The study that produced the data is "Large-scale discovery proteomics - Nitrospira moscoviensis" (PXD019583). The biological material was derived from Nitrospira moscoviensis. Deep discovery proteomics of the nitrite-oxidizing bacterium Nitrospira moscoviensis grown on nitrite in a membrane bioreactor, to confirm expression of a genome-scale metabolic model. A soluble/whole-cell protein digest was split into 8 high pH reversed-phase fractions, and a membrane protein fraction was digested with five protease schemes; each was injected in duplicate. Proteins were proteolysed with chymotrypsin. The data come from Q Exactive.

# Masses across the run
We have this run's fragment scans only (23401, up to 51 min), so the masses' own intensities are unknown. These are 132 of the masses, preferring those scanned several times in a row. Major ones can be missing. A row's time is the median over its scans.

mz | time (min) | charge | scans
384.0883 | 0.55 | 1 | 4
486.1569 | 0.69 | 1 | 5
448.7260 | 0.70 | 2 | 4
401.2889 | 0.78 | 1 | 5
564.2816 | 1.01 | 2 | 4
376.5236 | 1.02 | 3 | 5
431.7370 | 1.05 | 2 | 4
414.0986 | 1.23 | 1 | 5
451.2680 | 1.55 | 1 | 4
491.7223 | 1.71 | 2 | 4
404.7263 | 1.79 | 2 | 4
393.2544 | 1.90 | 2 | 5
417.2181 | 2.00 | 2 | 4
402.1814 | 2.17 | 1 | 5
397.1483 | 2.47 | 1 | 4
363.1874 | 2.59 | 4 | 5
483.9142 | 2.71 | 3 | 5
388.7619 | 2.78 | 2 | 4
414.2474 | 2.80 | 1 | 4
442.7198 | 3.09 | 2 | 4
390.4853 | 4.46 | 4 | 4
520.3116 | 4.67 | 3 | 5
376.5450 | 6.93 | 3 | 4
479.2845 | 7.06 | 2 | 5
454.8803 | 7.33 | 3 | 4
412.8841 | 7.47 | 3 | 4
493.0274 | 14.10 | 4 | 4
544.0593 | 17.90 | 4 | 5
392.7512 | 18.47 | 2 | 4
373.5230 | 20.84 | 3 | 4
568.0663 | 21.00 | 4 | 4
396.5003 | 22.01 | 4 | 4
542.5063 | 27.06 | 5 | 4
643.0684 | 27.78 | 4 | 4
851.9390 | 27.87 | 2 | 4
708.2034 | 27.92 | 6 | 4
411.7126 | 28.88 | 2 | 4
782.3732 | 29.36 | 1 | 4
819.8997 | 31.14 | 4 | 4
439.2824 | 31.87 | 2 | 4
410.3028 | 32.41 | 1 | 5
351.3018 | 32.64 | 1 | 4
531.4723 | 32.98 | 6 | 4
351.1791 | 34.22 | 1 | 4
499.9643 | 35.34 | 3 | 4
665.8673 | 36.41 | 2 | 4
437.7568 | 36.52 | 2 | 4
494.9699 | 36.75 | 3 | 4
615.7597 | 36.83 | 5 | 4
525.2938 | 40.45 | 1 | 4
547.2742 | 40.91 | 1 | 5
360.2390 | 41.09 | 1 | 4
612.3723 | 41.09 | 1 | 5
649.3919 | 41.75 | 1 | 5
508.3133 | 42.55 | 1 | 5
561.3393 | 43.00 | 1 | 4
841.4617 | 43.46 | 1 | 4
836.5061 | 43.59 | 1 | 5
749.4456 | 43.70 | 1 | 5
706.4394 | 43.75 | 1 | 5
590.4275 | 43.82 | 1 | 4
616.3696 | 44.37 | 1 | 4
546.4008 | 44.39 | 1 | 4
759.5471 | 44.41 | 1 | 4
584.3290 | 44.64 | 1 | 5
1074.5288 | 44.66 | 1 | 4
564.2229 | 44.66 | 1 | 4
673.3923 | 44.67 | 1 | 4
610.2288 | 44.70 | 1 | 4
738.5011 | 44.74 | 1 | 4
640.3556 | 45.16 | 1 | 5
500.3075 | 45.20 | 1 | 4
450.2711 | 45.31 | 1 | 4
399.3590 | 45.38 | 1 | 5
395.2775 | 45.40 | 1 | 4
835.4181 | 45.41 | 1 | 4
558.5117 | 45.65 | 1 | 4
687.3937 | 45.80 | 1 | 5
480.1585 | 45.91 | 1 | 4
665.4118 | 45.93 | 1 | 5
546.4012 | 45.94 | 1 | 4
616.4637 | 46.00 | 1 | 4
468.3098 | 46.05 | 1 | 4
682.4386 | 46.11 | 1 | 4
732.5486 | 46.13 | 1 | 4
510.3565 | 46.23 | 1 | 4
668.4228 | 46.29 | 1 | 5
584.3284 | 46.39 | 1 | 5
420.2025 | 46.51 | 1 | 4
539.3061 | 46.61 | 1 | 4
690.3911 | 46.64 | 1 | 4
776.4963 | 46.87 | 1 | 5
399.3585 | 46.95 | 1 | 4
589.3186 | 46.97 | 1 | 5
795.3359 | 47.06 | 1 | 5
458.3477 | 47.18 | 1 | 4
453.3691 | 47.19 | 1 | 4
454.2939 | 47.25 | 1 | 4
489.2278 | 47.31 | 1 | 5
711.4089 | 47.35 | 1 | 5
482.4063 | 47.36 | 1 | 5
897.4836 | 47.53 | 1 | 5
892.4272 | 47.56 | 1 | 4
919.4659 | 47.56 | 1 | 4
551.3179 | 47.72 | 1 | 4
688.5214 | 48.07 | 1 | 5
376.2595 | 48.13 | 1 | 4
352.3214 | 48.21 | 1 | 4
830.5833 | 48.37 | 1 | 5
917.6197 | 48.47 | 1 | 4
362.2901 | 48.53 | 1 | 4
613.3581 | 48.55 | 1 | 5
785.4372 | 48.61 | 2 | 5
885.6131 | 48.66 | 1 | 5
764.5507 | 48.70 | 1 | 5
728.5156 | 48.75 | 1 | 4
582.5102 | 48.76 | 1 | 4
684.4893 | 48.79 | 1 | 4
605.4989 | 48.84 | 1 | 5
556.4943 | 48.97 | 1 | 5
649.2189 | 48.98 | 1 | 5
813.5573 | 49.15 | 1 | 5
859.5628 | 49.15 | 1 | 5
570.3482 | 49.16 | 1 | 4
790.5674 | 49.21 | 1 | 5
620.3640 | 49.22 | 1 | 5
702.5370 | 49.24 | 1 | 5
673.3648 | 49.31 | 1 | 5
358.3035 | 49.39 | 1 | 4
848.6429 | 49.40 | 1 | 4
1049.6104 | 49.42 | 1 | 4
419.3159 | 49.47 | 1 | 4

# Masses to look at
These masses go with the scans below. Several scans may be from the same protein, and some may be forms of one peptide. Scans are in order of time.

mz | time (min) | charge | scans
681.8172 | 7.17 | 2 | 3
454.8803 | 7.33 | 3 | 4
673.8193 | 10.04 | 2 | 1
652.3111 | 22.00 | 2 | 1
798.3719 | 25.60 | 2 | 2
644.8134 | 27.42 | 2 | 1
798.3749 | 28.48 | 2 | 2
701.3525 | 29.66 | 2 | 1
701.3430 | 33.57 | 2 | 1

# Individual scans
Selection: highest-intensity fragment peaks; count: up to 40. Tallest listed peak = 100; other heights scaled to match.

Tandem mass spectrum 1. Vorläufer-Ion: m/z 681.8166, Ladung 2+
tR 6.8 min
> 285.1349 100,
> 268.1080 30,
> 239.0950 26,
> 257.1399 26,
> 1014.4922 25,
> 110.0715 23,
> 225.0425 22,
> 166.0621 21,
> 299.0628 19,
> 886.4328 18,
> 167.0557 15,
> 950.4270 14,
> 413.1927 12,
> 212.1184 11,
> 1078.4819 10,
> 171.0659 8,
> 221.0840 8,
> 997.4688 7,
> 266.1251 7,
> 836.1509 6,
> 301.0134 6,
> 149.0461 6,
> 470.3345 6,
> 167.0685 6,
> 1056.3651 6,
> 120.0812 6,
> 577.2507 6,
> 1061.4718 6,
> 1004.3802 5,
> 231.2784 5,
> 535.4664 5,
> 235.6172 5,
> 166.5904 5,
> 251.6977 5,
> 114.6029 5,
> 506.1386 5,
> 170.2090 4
Call: FHQTENARAAAM[+15.9949]
Certainty: tentative, 60%
Source protein: Putative Nitrite oxidoreductase, alpha subunit (NITMOv2_4538, A0A0K2GJY5), if the peptide is right
Identified fragments:
> 285.1349 100 [b2],
> 268.1080 30 [unknown],
> 239.0950 26 [unknown],
> 257.1399 26 [a2],
> 1014.4922 25 [y10-64],
> 110.0715 23 [Imm-H],
> 225.0425 22 [unknown],
> 166.0621 21 [unknown],
> 299.0628 19 [unknown],
> 886.4328 18 [y9-64],
> 167.0557 15 [unknown],
> 950.4270 14 [y9],
> 413.1927 12 [b3],
> 212.1184 11 [unknown],
> 1078.4819 10 [y10],
> 171.0659 8 [unknown],
> 221.0840 8 [unknown],
> 997.4688 7 [unknown],
> 266.1251 7 [unknown],
> 836.1509 6 [unknown],
> 301.0134 6 [unknown],
> 149.0461 6 [unknown],
> 470.3345 6 [unknown],
> 167.0685 6 [unknown],
> 1056.3651 6 [unknown],
> 120.0812 6 [Imm-F],
> 577.2507 6 [unknown],
> 1061.4718 6 [y10-17],
> 1004.3802 5 [unknown],
> 231.2784 5 [unknown],
> 535.4664 5 [unknown],
> 235.6172 5 [unknown],
> 166.5904 5 [unknown],
> 251.6977 5 [unknown],
> 114.6029 5 [unknown],
> 506.1386 5 [unknown],
> 170.2090 4 [unknown]

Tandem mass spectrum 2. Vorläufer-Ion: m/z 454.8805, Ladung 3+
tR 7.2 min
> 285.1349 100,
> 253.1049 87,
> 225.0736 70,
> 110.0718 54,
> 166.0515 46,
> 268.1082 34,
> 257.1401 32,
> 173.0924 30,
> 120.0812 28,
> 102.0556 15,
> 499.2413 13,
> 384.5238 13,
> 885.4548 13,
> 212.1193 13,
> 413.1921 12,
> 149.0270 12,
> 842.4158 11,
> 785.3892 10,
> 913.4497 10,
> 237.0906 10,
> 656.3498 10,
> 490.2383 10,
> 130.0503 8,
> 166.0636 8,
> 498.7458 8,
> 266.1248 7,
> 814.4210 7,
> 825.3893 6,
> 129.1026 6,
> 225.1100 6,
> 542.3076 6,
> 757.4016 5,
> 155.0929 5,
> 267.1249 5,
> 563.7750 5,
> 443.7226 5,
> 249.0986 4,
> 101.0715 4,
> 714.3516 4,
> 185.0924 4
Call: FHQTENARAAAM[+15.9949]
Certainty: fairly confident, 90%
Source protein: Putative Nitrite oxidoreductase, alpha subunit (NITMOv2_4538, A0A0K2GJY5)
Identified fragments:
> 285.1349 100 [b2],
> 253.1049 87 [unknown],
> 225.0736 70 [unknown],
> 110.0718 54 [Imm-H],
> 166.0515 46 [y1],
> 268.1082 34 [unknown],
> 257.1401 32 [a2],
> 173.0924 30 [y2-64],
> 120.0812 28 [Imm-F],
> 102.0556 15 [Imm-E],
> 499.2413 13 [unknown],
> 384.5238 13 [unknown],
> 885.4548 13 [unknown],
> 212.1193 13 [unknown],
> 413.1921 12 [b3],
> 149.0270 12 [unknown],
> 842.4158 11 [unknown],
> 785.3892 10 [y8-64],
> 913.4497 10 [unknown],
> 237.0906 10 [y2],
> 656.3498 10 [y7-64],
> 490.2383 10 [unknown],
> 130.0503 8 [unknown],
> 166.0636 8 [unknown],
> 498.7458 8 [unknown],
> 266.1248 7 [unknown],
> 814.4210 7 [unknown],
> 825.3893 6 [unknown],
> 129.1026 6 [unknown],
> 225.1100 6 [unknown],
> 542.3076 6 [y6-64],
> 757.4016 5 [unknown],
> 155.0929 5 [unknown],
> 267.1249 5 [b2-18],
> 563.7750 5 [b10(2+)],
> 443.7226 5 [unknown],
> 249.0986 4 [unknown],
> 101.0715 4 [Imm-Q],
> 714.3516 4 [unknown],
> 185.0924 4 [unknown]

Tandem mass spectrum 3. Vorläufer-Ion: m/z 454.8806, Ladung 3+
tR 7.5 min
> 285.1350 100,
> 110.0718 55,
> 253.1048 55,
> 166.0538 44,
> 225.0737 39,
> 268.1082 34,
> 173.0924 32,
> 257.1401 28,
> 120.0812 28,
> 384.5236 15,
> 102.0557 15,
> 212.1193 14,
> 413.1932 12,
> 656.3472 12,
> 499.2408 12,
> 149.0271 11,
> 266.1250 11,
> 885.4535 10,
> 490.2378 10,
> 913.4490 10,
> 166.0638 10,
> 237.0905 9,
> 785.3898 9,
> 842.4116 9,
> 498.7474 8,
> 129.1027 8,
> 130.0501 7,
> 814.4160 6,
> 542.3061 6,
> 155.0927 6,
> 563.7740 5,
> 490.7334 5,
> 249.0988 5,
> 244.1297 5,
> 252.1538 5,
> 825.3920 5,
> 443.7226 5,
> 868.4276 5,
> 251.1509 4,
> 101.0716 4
The same precursor as scan 2 and at about the same time. Shared peaks include scan 2's b2, b3, b10(2+), y1 and y2.
Call: FHQTENARAAAM[+15.9949]
Certainty: fairly confident, 90%
Source protein: Putative Nitrite oxidoreductase, alpha subunit (NITMOv2_4538, A0A0K2GJY5)
Identified fragments:
> 285.1350 100 [b2],
> 110.0718 55 [Imm-H],
> 253.1048 55 [unknown],
> 166.0538 44 [y1],
> 225.0737 39 [unknown],
> 268.1082 34 [unknown],
> 173.0924 32 [y2-64],
> 257.1401 28 [a2],
> 120.0812 28 [Imm-F],
> 384.5236 15 [unknown],
> 102.0557 15 [Imm-E],
> 212.1193 14 [unknown],
> 413.1932 12 [b3],
> 656.3472 12 [y7-64],
> 499.2408 12 [unknown],
> 149.0271 11 [unknown],
> 266.1250 11 [int HQ],
> 885.4535 10 [unknown],
> 490.2378 10 [unknown],
> 913.4490 10 [unknown],
> 166.0638 10 [unknown],
> 237.0905 9 [y2],
> 785.3898 9 [y8-64],
> 842.4116 9 [unknown],
> 498.7474 8 [unknown],
> 129.1027 8 [unknown],
> 130.0501 7 [unknown],
> 814.4160 6 [unknown],
> 542.3061 6 [y6-64],
> 155.0927 6 [unknown],
> 563.7740 5 [b10(2+)],
> 490.7334 5 [unknown],
> 249.0988 5 [unknown],
> 244.1297 5 [y3-64],
> 252.1538 5 [unknown],
> 825.3920 5 [unknown],
> 443.7226 5 [unknown],
> 868.4276 5 [unknown],
> 251.1509 4 [unknown],
> 101.0716 4 [Imm-Q]

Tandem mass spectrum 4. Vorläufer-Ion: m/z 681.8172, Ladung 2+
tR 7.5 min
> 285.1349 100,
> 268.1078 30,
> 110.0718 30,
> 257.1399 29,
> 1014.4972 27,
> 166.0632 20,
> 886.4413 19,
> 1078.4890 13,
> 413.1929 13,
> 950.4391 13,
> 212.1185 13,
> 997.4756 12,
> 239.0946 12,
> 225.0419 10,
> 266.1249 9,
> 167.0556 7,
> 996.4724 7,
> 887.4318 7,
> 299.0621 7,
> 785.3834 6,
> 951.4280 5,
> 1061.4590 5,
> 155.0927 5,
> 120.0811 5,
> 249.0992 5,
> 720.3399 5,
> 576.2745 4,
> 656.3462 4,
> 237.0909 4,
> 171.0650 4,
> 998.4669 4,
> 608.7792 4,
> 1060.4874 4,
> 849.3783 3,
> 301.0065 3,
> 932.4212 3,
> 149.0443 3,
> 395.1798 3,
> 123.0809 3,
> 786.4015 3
The same neutral mass as scan 3, at another charge and at about the same time. Shared peaks include scan 3's b2, b3 and y2.
Call: FHQTENARAAAM[+15.9949]
Certainty: fairly confident, 90%
Source protein: Putative Nitrite oxidoreductase, alpha subunit (NITMOv2_4538, A0A0K2GJY5)
Identified fragments:
> 285.1349 100 [b2],
> 268.1078 30 [unknown],
> 110.0718 30 [Imm-H],
> 257.1399 29 [a2],
> 1014.4972 27 [y10-64],
> 166.0632 20 [unknown],
> 886.4413 19 [y9-64],
> 1078.4890 13 [y10],
> 413.1929 13 [b3],
> 950.4391 13 [y9],
> 212.1185 13 [unknown],
> 997.4756 12 [unknown],
> 239.0946 12 [unknown],
> 225.0419 10 [unknown],
> 266.1249 9 [int HQ],
> 167.0556 7 [unknown],
> 996.4724 7 [unknown],
> 887.4318 7 [unknown],
> 299.0621 7 [unknown],
> 785.3834 6 [unknown],
> 951.4280 5 [unknown],
> 1061.4590 5 [y10-17],
> 155.0927 5 [unknown],
> 120.0811 5 [Imm-F],
> 249.0992 5 [unknown],
> 720.3399 5 [y7],
> 576.2745 4 [unknown],
> 656.3462 4 [y7-64],
> 237.0909 4 [y2],
> 171.0650 4 [unknown],
> 998.4669 4 [unknown],
> 608.7792 4 [unknown],
> 1060.4874 4 [y10-18],
> 849.3783 3 [y8],
> 301.0065 3 [unknown],
> 932.4212 3 [y9-18],
> 149.0443 3 [unknown],
> 395.1798 3 [b3-18],
> 123.0809 3 [unknown],
> 786.4015 3 [unknown]

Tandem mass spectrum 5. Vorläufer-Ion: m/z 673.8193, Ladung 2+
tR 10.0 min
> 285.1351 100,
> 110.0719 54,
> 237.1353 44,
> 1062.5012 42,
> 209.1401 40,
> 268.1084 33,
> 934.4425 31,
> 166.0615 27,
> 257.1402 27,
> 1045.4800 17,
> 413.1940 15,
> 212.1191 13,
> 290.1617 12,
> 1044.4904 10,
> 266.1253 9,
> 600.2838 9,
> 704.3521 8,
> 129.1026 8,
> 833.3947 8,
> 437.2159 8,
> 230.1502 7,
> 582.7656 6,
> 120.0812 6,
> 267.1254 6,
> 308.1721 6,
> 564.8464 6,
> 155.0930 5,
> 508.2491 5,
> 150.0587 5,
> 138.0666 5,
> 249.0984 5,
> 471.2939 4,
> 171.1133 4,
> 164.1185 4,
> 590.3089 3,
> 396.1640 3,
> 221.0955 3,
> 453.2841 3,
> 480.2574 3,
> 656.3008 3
Against scan 2, this peptide measures about 16.00 Da lighter. The peaks in common include scan 2's b2 and b3. Shifted by that mass: scan 2's y1 to 150.0587, y2 to 221.0955.
Call: FHQTENARAAAM
Certainty: confident, 99%
Source protein: Putative Nitrite oxidoreductase, alpha subunit (NITMOv2_4538, A0A0K2GJY5)
Identified fragments:
> 285.1351 100 [b2],
> 110.0719 54 [Imm-H],
> 237.1353 44 [unknown],
> 1062.5012 42 [y10],
> 209.1401 40 [unknown],
> 268.1084 33 [unknown],
> 934.4425 31 [y9],
> 166.0615 27 [unknown],
> 257.1402 27 [a2],
> 1045.4800 17 [y10-17],
> 413.1940 15 [b3],
> 212.1191 13 [unknown],
> 290.1617 12 [unknown],
> 1044.4904 10 [y10-18],
> 266.1253 9 [int HQ],
> 600.2838 9 [y11(2+)],
> 704.3521 8 [y7],
> 129.1026 8 [unknown],
> 833.3947 8 [y8],
> 437.2159 8 [unknown],
> 230.1502 7 [unknown],
> 582.7656 6 [unknown],
> 120.0812 6 [Imm-F],
> 267.1254 6 [b2-18],
> 308.1721 6 [unknown],
> 564.8464 6 [unknown],
> 155.0930 5 [unknown],
> 508.2491 5 [unknown],
> 150.0587 5 [y1],
> 138.0666 5 [unknown],
> 249.0984 5 [unknown],
> 471.2939 4 [unknown],
> 171.1133 4 [unknown],
> 164.1185 4 [unknown],
> 590.3089 3 [y6],
> 396.1640 3 [b3-17],
> 221.0955 3 [y2],
> 453.2841 3 [unknown],
> 480.2574 3 [unknown],
> 656.3008 3 [unknown]

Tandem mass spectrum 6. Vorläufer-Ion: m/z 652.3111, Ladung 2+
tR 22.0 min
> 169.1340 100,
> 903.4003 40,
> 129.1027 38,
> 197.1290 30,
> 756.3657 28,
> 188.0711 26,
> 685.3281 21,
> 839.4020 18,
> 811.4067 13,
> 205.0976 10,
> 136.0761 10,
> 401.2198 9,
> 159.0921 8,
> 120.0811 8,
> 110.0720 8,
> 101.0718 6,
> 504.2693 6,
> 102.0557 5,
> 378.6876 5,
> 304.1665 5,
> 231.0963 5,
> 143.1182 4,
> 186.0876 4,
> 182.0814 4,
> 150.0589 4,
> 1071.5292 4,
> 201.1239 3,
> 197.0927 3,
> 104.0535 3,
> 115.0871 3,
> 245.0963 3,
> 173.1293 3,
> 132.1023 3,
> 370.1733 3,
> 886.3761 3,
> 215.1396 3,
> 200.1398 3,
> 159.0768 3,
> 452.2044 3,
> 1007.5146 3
Call: NGREIDAM[+15.9949]PVW
Certainty: confident, 99%
Source protein: Putative Nitrite oxidoreductase, alpha subunit (NITMOv2_4538, A0A0K2GJY5)
Identified fragments:
> 169.1340 100 [unknown],
> 903.4003 40 [b8],
> 129.1027 38 [unknown],
> 197.1290 30 [unknown],
> 756.3657 28 [b7],
> 188.0711 26 [unknown],
> 685.3281 21 [b6],
> 839.4020 18 [b8-64],
> 811.4067 13 [unknown],
> 205.0976 10 [y1],
> 136.0761 10 [unknown],
> 401.2198 9 [y3],
> 159.0921 8 [Imm-W],
> 120.0811 8 [unknown],
> 110.0720 8 [unknown],
> 101.0718 6 [unknown],
> 504.2693 6 [unknown],
> 102.0557 5 [Imm-E],
> 378.6876 5 [b7(2+)],
> 304.1665 5 [y2],
> 231.0963 5 [unknown],
> 143.1182 4 [unknown],
> 186.0876 4 [unknown],
> 182.0814 4 [unknown],
> 150.0589 4 [unknown],
> 1071.5292 4 [unknown],
> 201.1239 3 [unknown],
> 197.0927 3 [unknown],
> 104.0535 3 [Imm-M],
> 115.0871 3 [unknown],
> 245.0963 3 [unknown],
> 173.1293 3 [unknown],
> 132.1023 3 [unknown],
> 370.1733 3 [b7-17(2+)],
> 886.3761 3 [b8-17],
> 215.1396 3 [unknown],
> 200.1398 3 [unknown],
> 159.0768 3 [unknown],
> 452.2044 3 [b8(2+)],
> 1007.5146 3 [unknown]

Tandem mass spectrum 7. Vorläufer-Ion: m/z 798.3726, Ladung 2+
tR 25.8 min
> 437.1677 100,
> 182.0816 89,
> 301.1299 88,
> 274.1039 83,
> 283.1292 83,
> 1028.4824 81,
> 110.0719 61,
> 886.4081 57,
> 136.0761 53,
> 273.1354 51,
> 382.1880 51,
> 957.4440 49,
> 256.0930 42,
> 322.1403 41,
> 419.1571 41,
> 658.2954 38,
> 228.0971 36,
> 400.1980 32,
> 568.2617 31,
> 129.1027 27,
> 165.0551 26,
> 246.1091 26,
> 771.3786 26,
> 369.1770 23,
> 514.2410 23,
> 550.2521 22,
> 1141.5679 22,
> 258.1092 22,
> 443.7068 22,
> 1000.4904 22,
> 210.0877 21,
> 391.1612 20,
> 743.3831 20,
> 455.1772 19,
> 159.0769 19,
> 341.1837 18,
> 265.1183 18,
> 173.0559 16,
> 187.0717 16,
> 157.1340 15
Call: HYVNSGIDAALN[+0.9840]GTY
Certainty: confident, 99%
Source protein: Putative Nitrite oxidoreductase, alpha subunit (NITMOv2_4538, A0A0K2GJY5)
Identified fragments:
> 437.1677 100 [y4-18],
> 182.0816 89 [y1],
> 301.1299 88 [b2],
> 274.1039 83 [int N[+0.9840]GT],
> 283.1292 83 [y2],
> 1028.4824 81 [b10],
> 110.0719 61 [Imm-H],
> 886.4081 57 [b8],
> 136.0761 53 [Imm-Y],
> 273.1354 51 [a2],
> 382.1880 51 [b3-18],
> 957.4440 49 [b9],
> 256.0930 42 [int N[+0.9840]GT-18],
> 322.1403 41 [y3-18],
> 419.1571 41 [unknown],
> 658.2954 38 [b6],
> 228.0971 36 [unknown],
> 400.1980 32 [b3],
> 568.2617 31 [y5],
> 129.1027 27 [unknown],
> 165.0551 26 [unknown],
> 246.1091 26 [unknown],
> 771.3786 26 [b7],
> 369.1770 23 [unknown],
> 514.2410 23 [b4],
> 550.2521 22 [y5-18],
> 1141.5679 22 [b11],
> 258.1092 22 [int DAA],
> 443.7068 22 [b8(2+)],
> 1000.4904 22 [a10],
> 210.0877 21 [unknown],
> 391.1612 20 [unknown],
> 743.3831 20 [a7],
> 455.1772 19 [y4],
> 159.0769 19 [int GT],
> 341.1837 18 [unknown],
> 265.1183 18 [y2-18],
> 173.0559 16 [int N[+0.9840]G],
> 187.0717 16 [int DA],
> 157.1340 15 [unknown]

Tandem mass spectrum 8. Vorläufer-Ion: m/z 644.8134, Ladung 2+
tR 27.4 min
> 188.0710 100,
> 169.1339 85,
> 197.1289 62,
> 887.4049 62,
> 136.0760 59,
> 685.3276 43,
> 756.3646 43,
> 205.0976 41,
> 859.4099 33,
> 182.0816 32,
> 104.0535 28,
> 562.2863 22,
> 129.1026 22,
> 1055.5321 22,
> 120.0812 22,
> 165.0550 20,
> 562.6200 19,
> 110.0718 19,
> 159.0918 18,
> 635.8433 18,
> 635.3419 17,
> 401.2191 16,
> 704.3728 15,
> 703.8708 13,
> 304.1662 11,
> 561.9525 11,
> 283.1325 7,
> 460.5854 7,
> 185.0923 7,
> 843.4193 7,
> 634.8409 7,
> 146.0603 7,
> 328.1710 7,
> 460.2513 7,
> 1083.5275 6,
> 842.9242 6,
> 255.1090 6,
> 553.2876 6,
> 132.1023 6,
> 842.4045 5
Call: NGREIDAMPVW picked at isotope +1
Certainty: confident, 99%
Source protein: Putative Nitrite oxidoreductase, alpha subunit (NITMOv2_4538, A0A0K2GJY5)
Identified fragments:
> 188.0710 100 [unknown],
> 169.1339 85 [unknown],
> 197.1289 62 [unknown],
> 887.4049 62 [b8],
> 136.0760 59 [unknown],
> 685.3276 43 [b6],
> 756.3646 43 [b7],
> 205.0976 41 [y1],
> 859.4099 33 [a8],
> 182.0816 32 [unknown],
> 104.0535 28 [Imm-M],
> 562.2863 22 [unknown],
> 129.1026 22 [unknown],
> 1055.5321 22 [a10],
> 120.0812 22 [unknown],
> 165.0550 20 [unknown],
> 562.6200 19 [unknown],
> 110.0718 19 [unknown],
> 159.0918 18 [Imm-W],
> 635.8433 18 [unknown],
> 635.3419 17 [unknown],
> 401.2191 16 [y3],
> 704.3728 15 [unknown],
> 703.8708 13 [unknown],
> 304.1662 11 [y2],
> 561.9525 11 [unknown],
> 283.1325 7 [unknown],
> 460.5854 7 [unknown],
> 185.0923 7 [unknown],
> 843.4193 7 [unknown],
> 634.8409 7 [unknown],
> 146.0603 7 [unknown],
> 328.1710 7 [b3],
> 460.2513 7 [unknown],
> 1083.5275 6 [b10],
> 842.9242 6 [unknown],
> 255.1090 6 [unknown],
> 553.2876 6 [unknown],
> 132.1023 6 [unknown],
> 842.4045 5 [unknown]

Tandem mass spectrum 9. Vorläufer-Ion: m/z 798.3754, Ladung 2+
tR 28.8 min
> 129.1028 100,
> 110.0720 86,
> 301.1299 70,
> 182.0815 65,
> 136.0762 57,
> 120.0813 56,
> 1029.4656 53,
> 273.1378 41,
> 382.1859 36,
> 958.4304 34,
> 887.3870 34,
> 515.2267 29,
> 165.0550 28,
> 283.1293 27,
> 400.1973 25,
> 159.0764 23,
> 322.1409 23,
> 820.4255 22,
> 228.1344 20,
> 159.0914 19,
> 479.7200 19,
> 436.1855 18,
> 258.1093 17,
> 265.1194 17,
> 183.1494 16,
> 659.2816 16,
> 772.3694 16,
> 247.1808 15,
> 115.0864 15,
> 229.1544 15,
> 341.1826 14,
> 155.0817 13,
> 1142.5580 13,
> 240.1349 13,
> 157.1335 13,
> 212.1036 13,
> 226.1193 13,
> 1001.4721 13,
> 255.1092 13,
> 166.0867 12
The same precursor as scan 7, but 3 min later. A modification may sit on another residue here, which would move the fragments between the two sites. Shared peaks include that scan's b2, b3, y1 and y2.
Call: HYVN[+0.9840]SGIDAALNGTY
Certainty: confident, 98%
Source protein: Putative Nitrite oxidoreductase, alpha subunit (NITMOv2_4538, A0A0K2GJY5)
Identified fragments:
> 129.1028 100 [unknown],
> 110.0720 86 [Imm-H],
> 301.1299 70 [b2],
> 182.0815 65 [y1],
> 136.0762 57 [Imm-Y],
> 120.0813 56 [unknown],
> 1029.4656 53 [b10],
> 273.1378 41 [a2],
> 382.1859 36 [b3-18],
> 958.4304 34 [b9],
> 887.3870 34 [b8],
> 515.2267 29 [b4],
> 165.0550 28 [unknown],
> 283.1293 27 [y2],
> 400.1973 25 [b3],
> 159.0764 23 [int GT],
> 322.1409 23 [y3-18],
> 820.4255 22 [unknown],
> 228.1344 20 [int LN],
> 159.0914 19 [unknown],
> 479.7200 19 [b9(2+)],
> 436.1855 18 [y4-18],
> 258.1093 17 [int DAA],
> 265.1194 17 [y2-18],
> 183.1494 16 [unknown],
> 659.2816 16 [b6],
> 772.3694 16 [b7],
> 247.1808 15 [unknown],
> 115.0864 15 [unknown],
> 229.1544 15 [unknown],
> 341.1826 14 [unknown],
> 155.0817 13 [unknown],
> 1142.5580 13 [b11],
> 240.1349 13 [unknown],
> 157.1335 13 [unknown],
> 212.1036 13 [unknown],
> 226.1193 13 [unknown],
> 1001.4721 13 [a10],
> 255.1092 13 [unknown],
> 166.0867 12 [unknown]

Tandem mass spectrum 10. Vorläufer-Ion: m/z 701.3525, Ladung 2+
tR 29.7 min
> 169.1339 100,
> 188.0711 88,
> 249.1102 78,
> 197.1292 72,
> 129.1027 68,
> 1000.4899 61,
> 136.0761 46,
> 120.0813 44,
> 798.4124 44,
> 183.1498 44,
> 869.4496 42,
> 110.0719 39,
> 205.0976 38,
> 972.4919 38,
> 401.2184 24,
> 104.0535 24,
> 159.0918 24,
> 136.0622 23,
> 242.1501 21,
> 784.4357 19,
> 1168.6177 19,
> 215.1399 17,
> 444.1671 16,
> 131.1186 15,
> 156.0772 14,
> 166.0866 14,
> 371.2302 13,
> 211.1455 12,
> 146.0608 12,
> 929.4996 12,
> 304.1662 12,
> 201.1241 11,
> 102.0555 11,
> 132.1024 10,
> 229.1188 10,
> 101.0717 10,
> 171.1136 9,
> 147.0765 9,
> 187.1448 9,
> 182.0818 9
Call: LNGREIDAMPVW picked at isotope +1
Certainty: fairly confident, 90%
Source protein: Putative Nitrite oxidoreductase, alpha subunit (NITMOv2_4538, A0A0K2GJY5)
Identified fragments:
> 169.1339 100 [unknown],
> 188.0711 88 [unknown],
> 249.1102 78 [unknown],
> 197.1292 72 [unknown],
> 129.1027 68 [unknown],
> 1000.4899 61 [b9],
> 136.0761 46 [unknown],
> 120.0813 44 [unknown],
> 798.4124 44 [b7],
> 183.1498 44 [unknown],
> 869.4496 42 [b8],
> 110.0719 39 [unknown],
> 205.0976 38 [y1],
> 972.4919 38 [a9],
> 401.2184 24 [y3],
> 104.0535 24 [Imm-M],
> 159.0918 24 [Imm-W],
> 136.0622 23 [unknown],
> 242.1501 21 [unknown],
> 784.4357 19 [unknown],
> 1168.6177 19 [unknown],
> 215.1399 17 [unknown],
> 444.1671 16 [unknown],
> 131.1186 15 [unknown],
> 156.0772 14 [unknown],
> 166.0866 14 [unknown],
> 371.2302 13 [unknown],
> 211.1455 12 [unknown],
> 146.0608 12 [unknown],
> 929.4996 12 [unknown],
> 304.1662 12 [y2],
> 201.1241 11 [unknown],
> 102.0555 11 [Imm-E],
> 132.1024 10 [unknown],
> 229.1188 10 [unknown],
> 101.0717 10 [unknown],
> 171.1136 9 [unknown],
> 147.0765 9 [unknown],
> 187.1448 9 [unknown],
> 182.0818 9 [unknown]

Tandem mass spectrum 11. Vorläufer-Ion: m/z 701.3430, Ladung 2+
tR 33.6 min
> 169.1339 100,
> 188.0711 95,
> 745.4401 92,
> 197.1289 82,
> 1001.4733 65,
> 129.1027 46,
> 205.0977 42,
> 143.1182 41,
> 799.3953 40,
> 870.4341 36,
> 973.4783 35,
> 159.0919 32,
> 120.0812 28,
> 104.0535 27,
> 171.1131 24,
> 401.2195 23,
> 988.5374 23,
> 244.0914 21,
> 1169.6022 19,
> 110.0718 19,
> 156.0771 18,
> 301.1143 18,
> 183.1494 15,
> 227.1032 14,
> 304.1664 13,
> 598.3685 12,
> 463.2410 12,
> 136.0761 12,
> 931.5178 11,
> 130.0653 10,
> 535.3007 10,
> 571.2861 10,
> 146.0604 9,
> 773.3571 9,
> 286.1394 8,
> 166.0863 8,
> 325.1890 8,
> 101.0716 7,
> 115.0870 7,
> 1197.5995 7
Compared with scan 6, the neutral mass is about 98.06 Da heavier. Recurring here: that scan's y1, y2 and y3. Shifted by that mass: that scan's b8 to 1001.4733 (b9 here).
Call: LN[+0.9840]GREIDAMPVW
Certainty: fairly confident, 85%
Source protein: Putative Nitrite oxidoreductase, alpha subunit (NITMOv2_4538, A0A0K2GJY5)
Identified fragments:
> 169.1339 100 [unknown],
> 188.0711 95 [unknown],
> 745.4401 92 [unknown],
> 197.1289 82 [unknown],
> 1001.4733 65 [b9],
> 129.1027 46 [unknown],
> 205.0977 42 [y1],
> 143.1182 41 [unknown],
> 799.3953 40 [b7],
> 870.4341 36 [b8],
> 973.4783 35 [a9],
> 159.0919 32 [Imm-W],
> 120.0812 28 [unknown],
> 104.0535 27 [Imm-M],
> 171.1131 24 [unknown],
> 401.2195 23 [y3],
> 988.5374 23 [unknown],
> 244.0914 21 [unknown],
> 1169.6022 19 [a11],
> 110.0718 19 [unknown],
> 156.0771 18 [unknown],
> 301.1143 18 [unknown],
> 183.1494 15 [unknown],
> 227.1032 14 [unknown],
> 304.1664 13 [y2],
> 598.3685 12 [unknown],
> 463.2410 12 [unknown],
> 136.0761 12 [unknown],
> 931.5178 11 [unknown],
> 130.0653 10 [unknown],
> 535.3007 10 [unknown],
> 571.2861 10 [b5],
> 146.0604 9 [unknown],
> 773.3571 9 [unknown],
> 286.1394 8 [b3],
> 166.0863 8 [unknown],
> 325.1890 8 [unknown],
> 101.0716 7 [unknown],
> 115.0870 7 [unknown],
> 1197.5995 7 [b11]

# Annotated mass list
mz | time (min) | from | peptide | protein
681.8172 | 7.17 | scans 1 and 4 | FHQTENARAAAM[+15.9949] | Putative Nitrite oxidoreductase, alpha subunit (A0A0K2GJY5)
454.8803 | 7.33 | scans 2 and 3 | FHQTENARAAAM[+15.9949] | Putative Nitrite oxidoreductase, alpha subunit (A0A0K2GJY5)
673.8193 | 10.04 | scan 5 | FHQTENARAAAM | Putative Nitrite oxidoreductase, alpha subunit (A0A0K2GJY5)
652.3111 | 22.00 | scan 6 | NGREIDAM[+15.9949]PVW | Putative Nitrite oxidoreductase, alpha subunit (A0A0K2GJY5)
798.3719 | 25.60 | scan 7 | HYVNSGIDAALN[+0.9840]GTY | Putative Nitrite oxidoreductase, alpha subunit (A0A0K2GJY5)
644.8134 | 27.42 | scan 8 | NGREIDAMPVW picked at isotope +1 | Putative Nitrite oxidoreductase, alpha subunit (A0A0K2GJY5)
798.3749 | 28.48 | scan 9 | HYVN[+0.9840]SGIDAALNGTY | Putative Nitrite oxidoreductase, alpha subunit (A0A0K2GJY5)
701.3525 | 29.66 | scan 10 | LNGREIDAMPVW picked at isotope +1 | Putative Nitrite oxidoreductase, alpha subunit (A0A0K2GJY5)
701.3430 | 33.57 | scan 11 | LN[+0.9840]GREIDAMPVW | Putative Nitrite oxidoreductase, alpha subunit (A0A0K2GJY5)

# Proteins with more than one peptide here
- Scans 2, 3, 4, 5, 6, 7, 8, 9, 10 and 11: 4 peptides of Putative Nitrite oxidoreductase, alpha subunit (NITMOv2_4538, A0A0K2GJY5). These scans cover residues 453-467, 472-483 and 534-545 of its 1145 residues. Scan 1 may belong here too.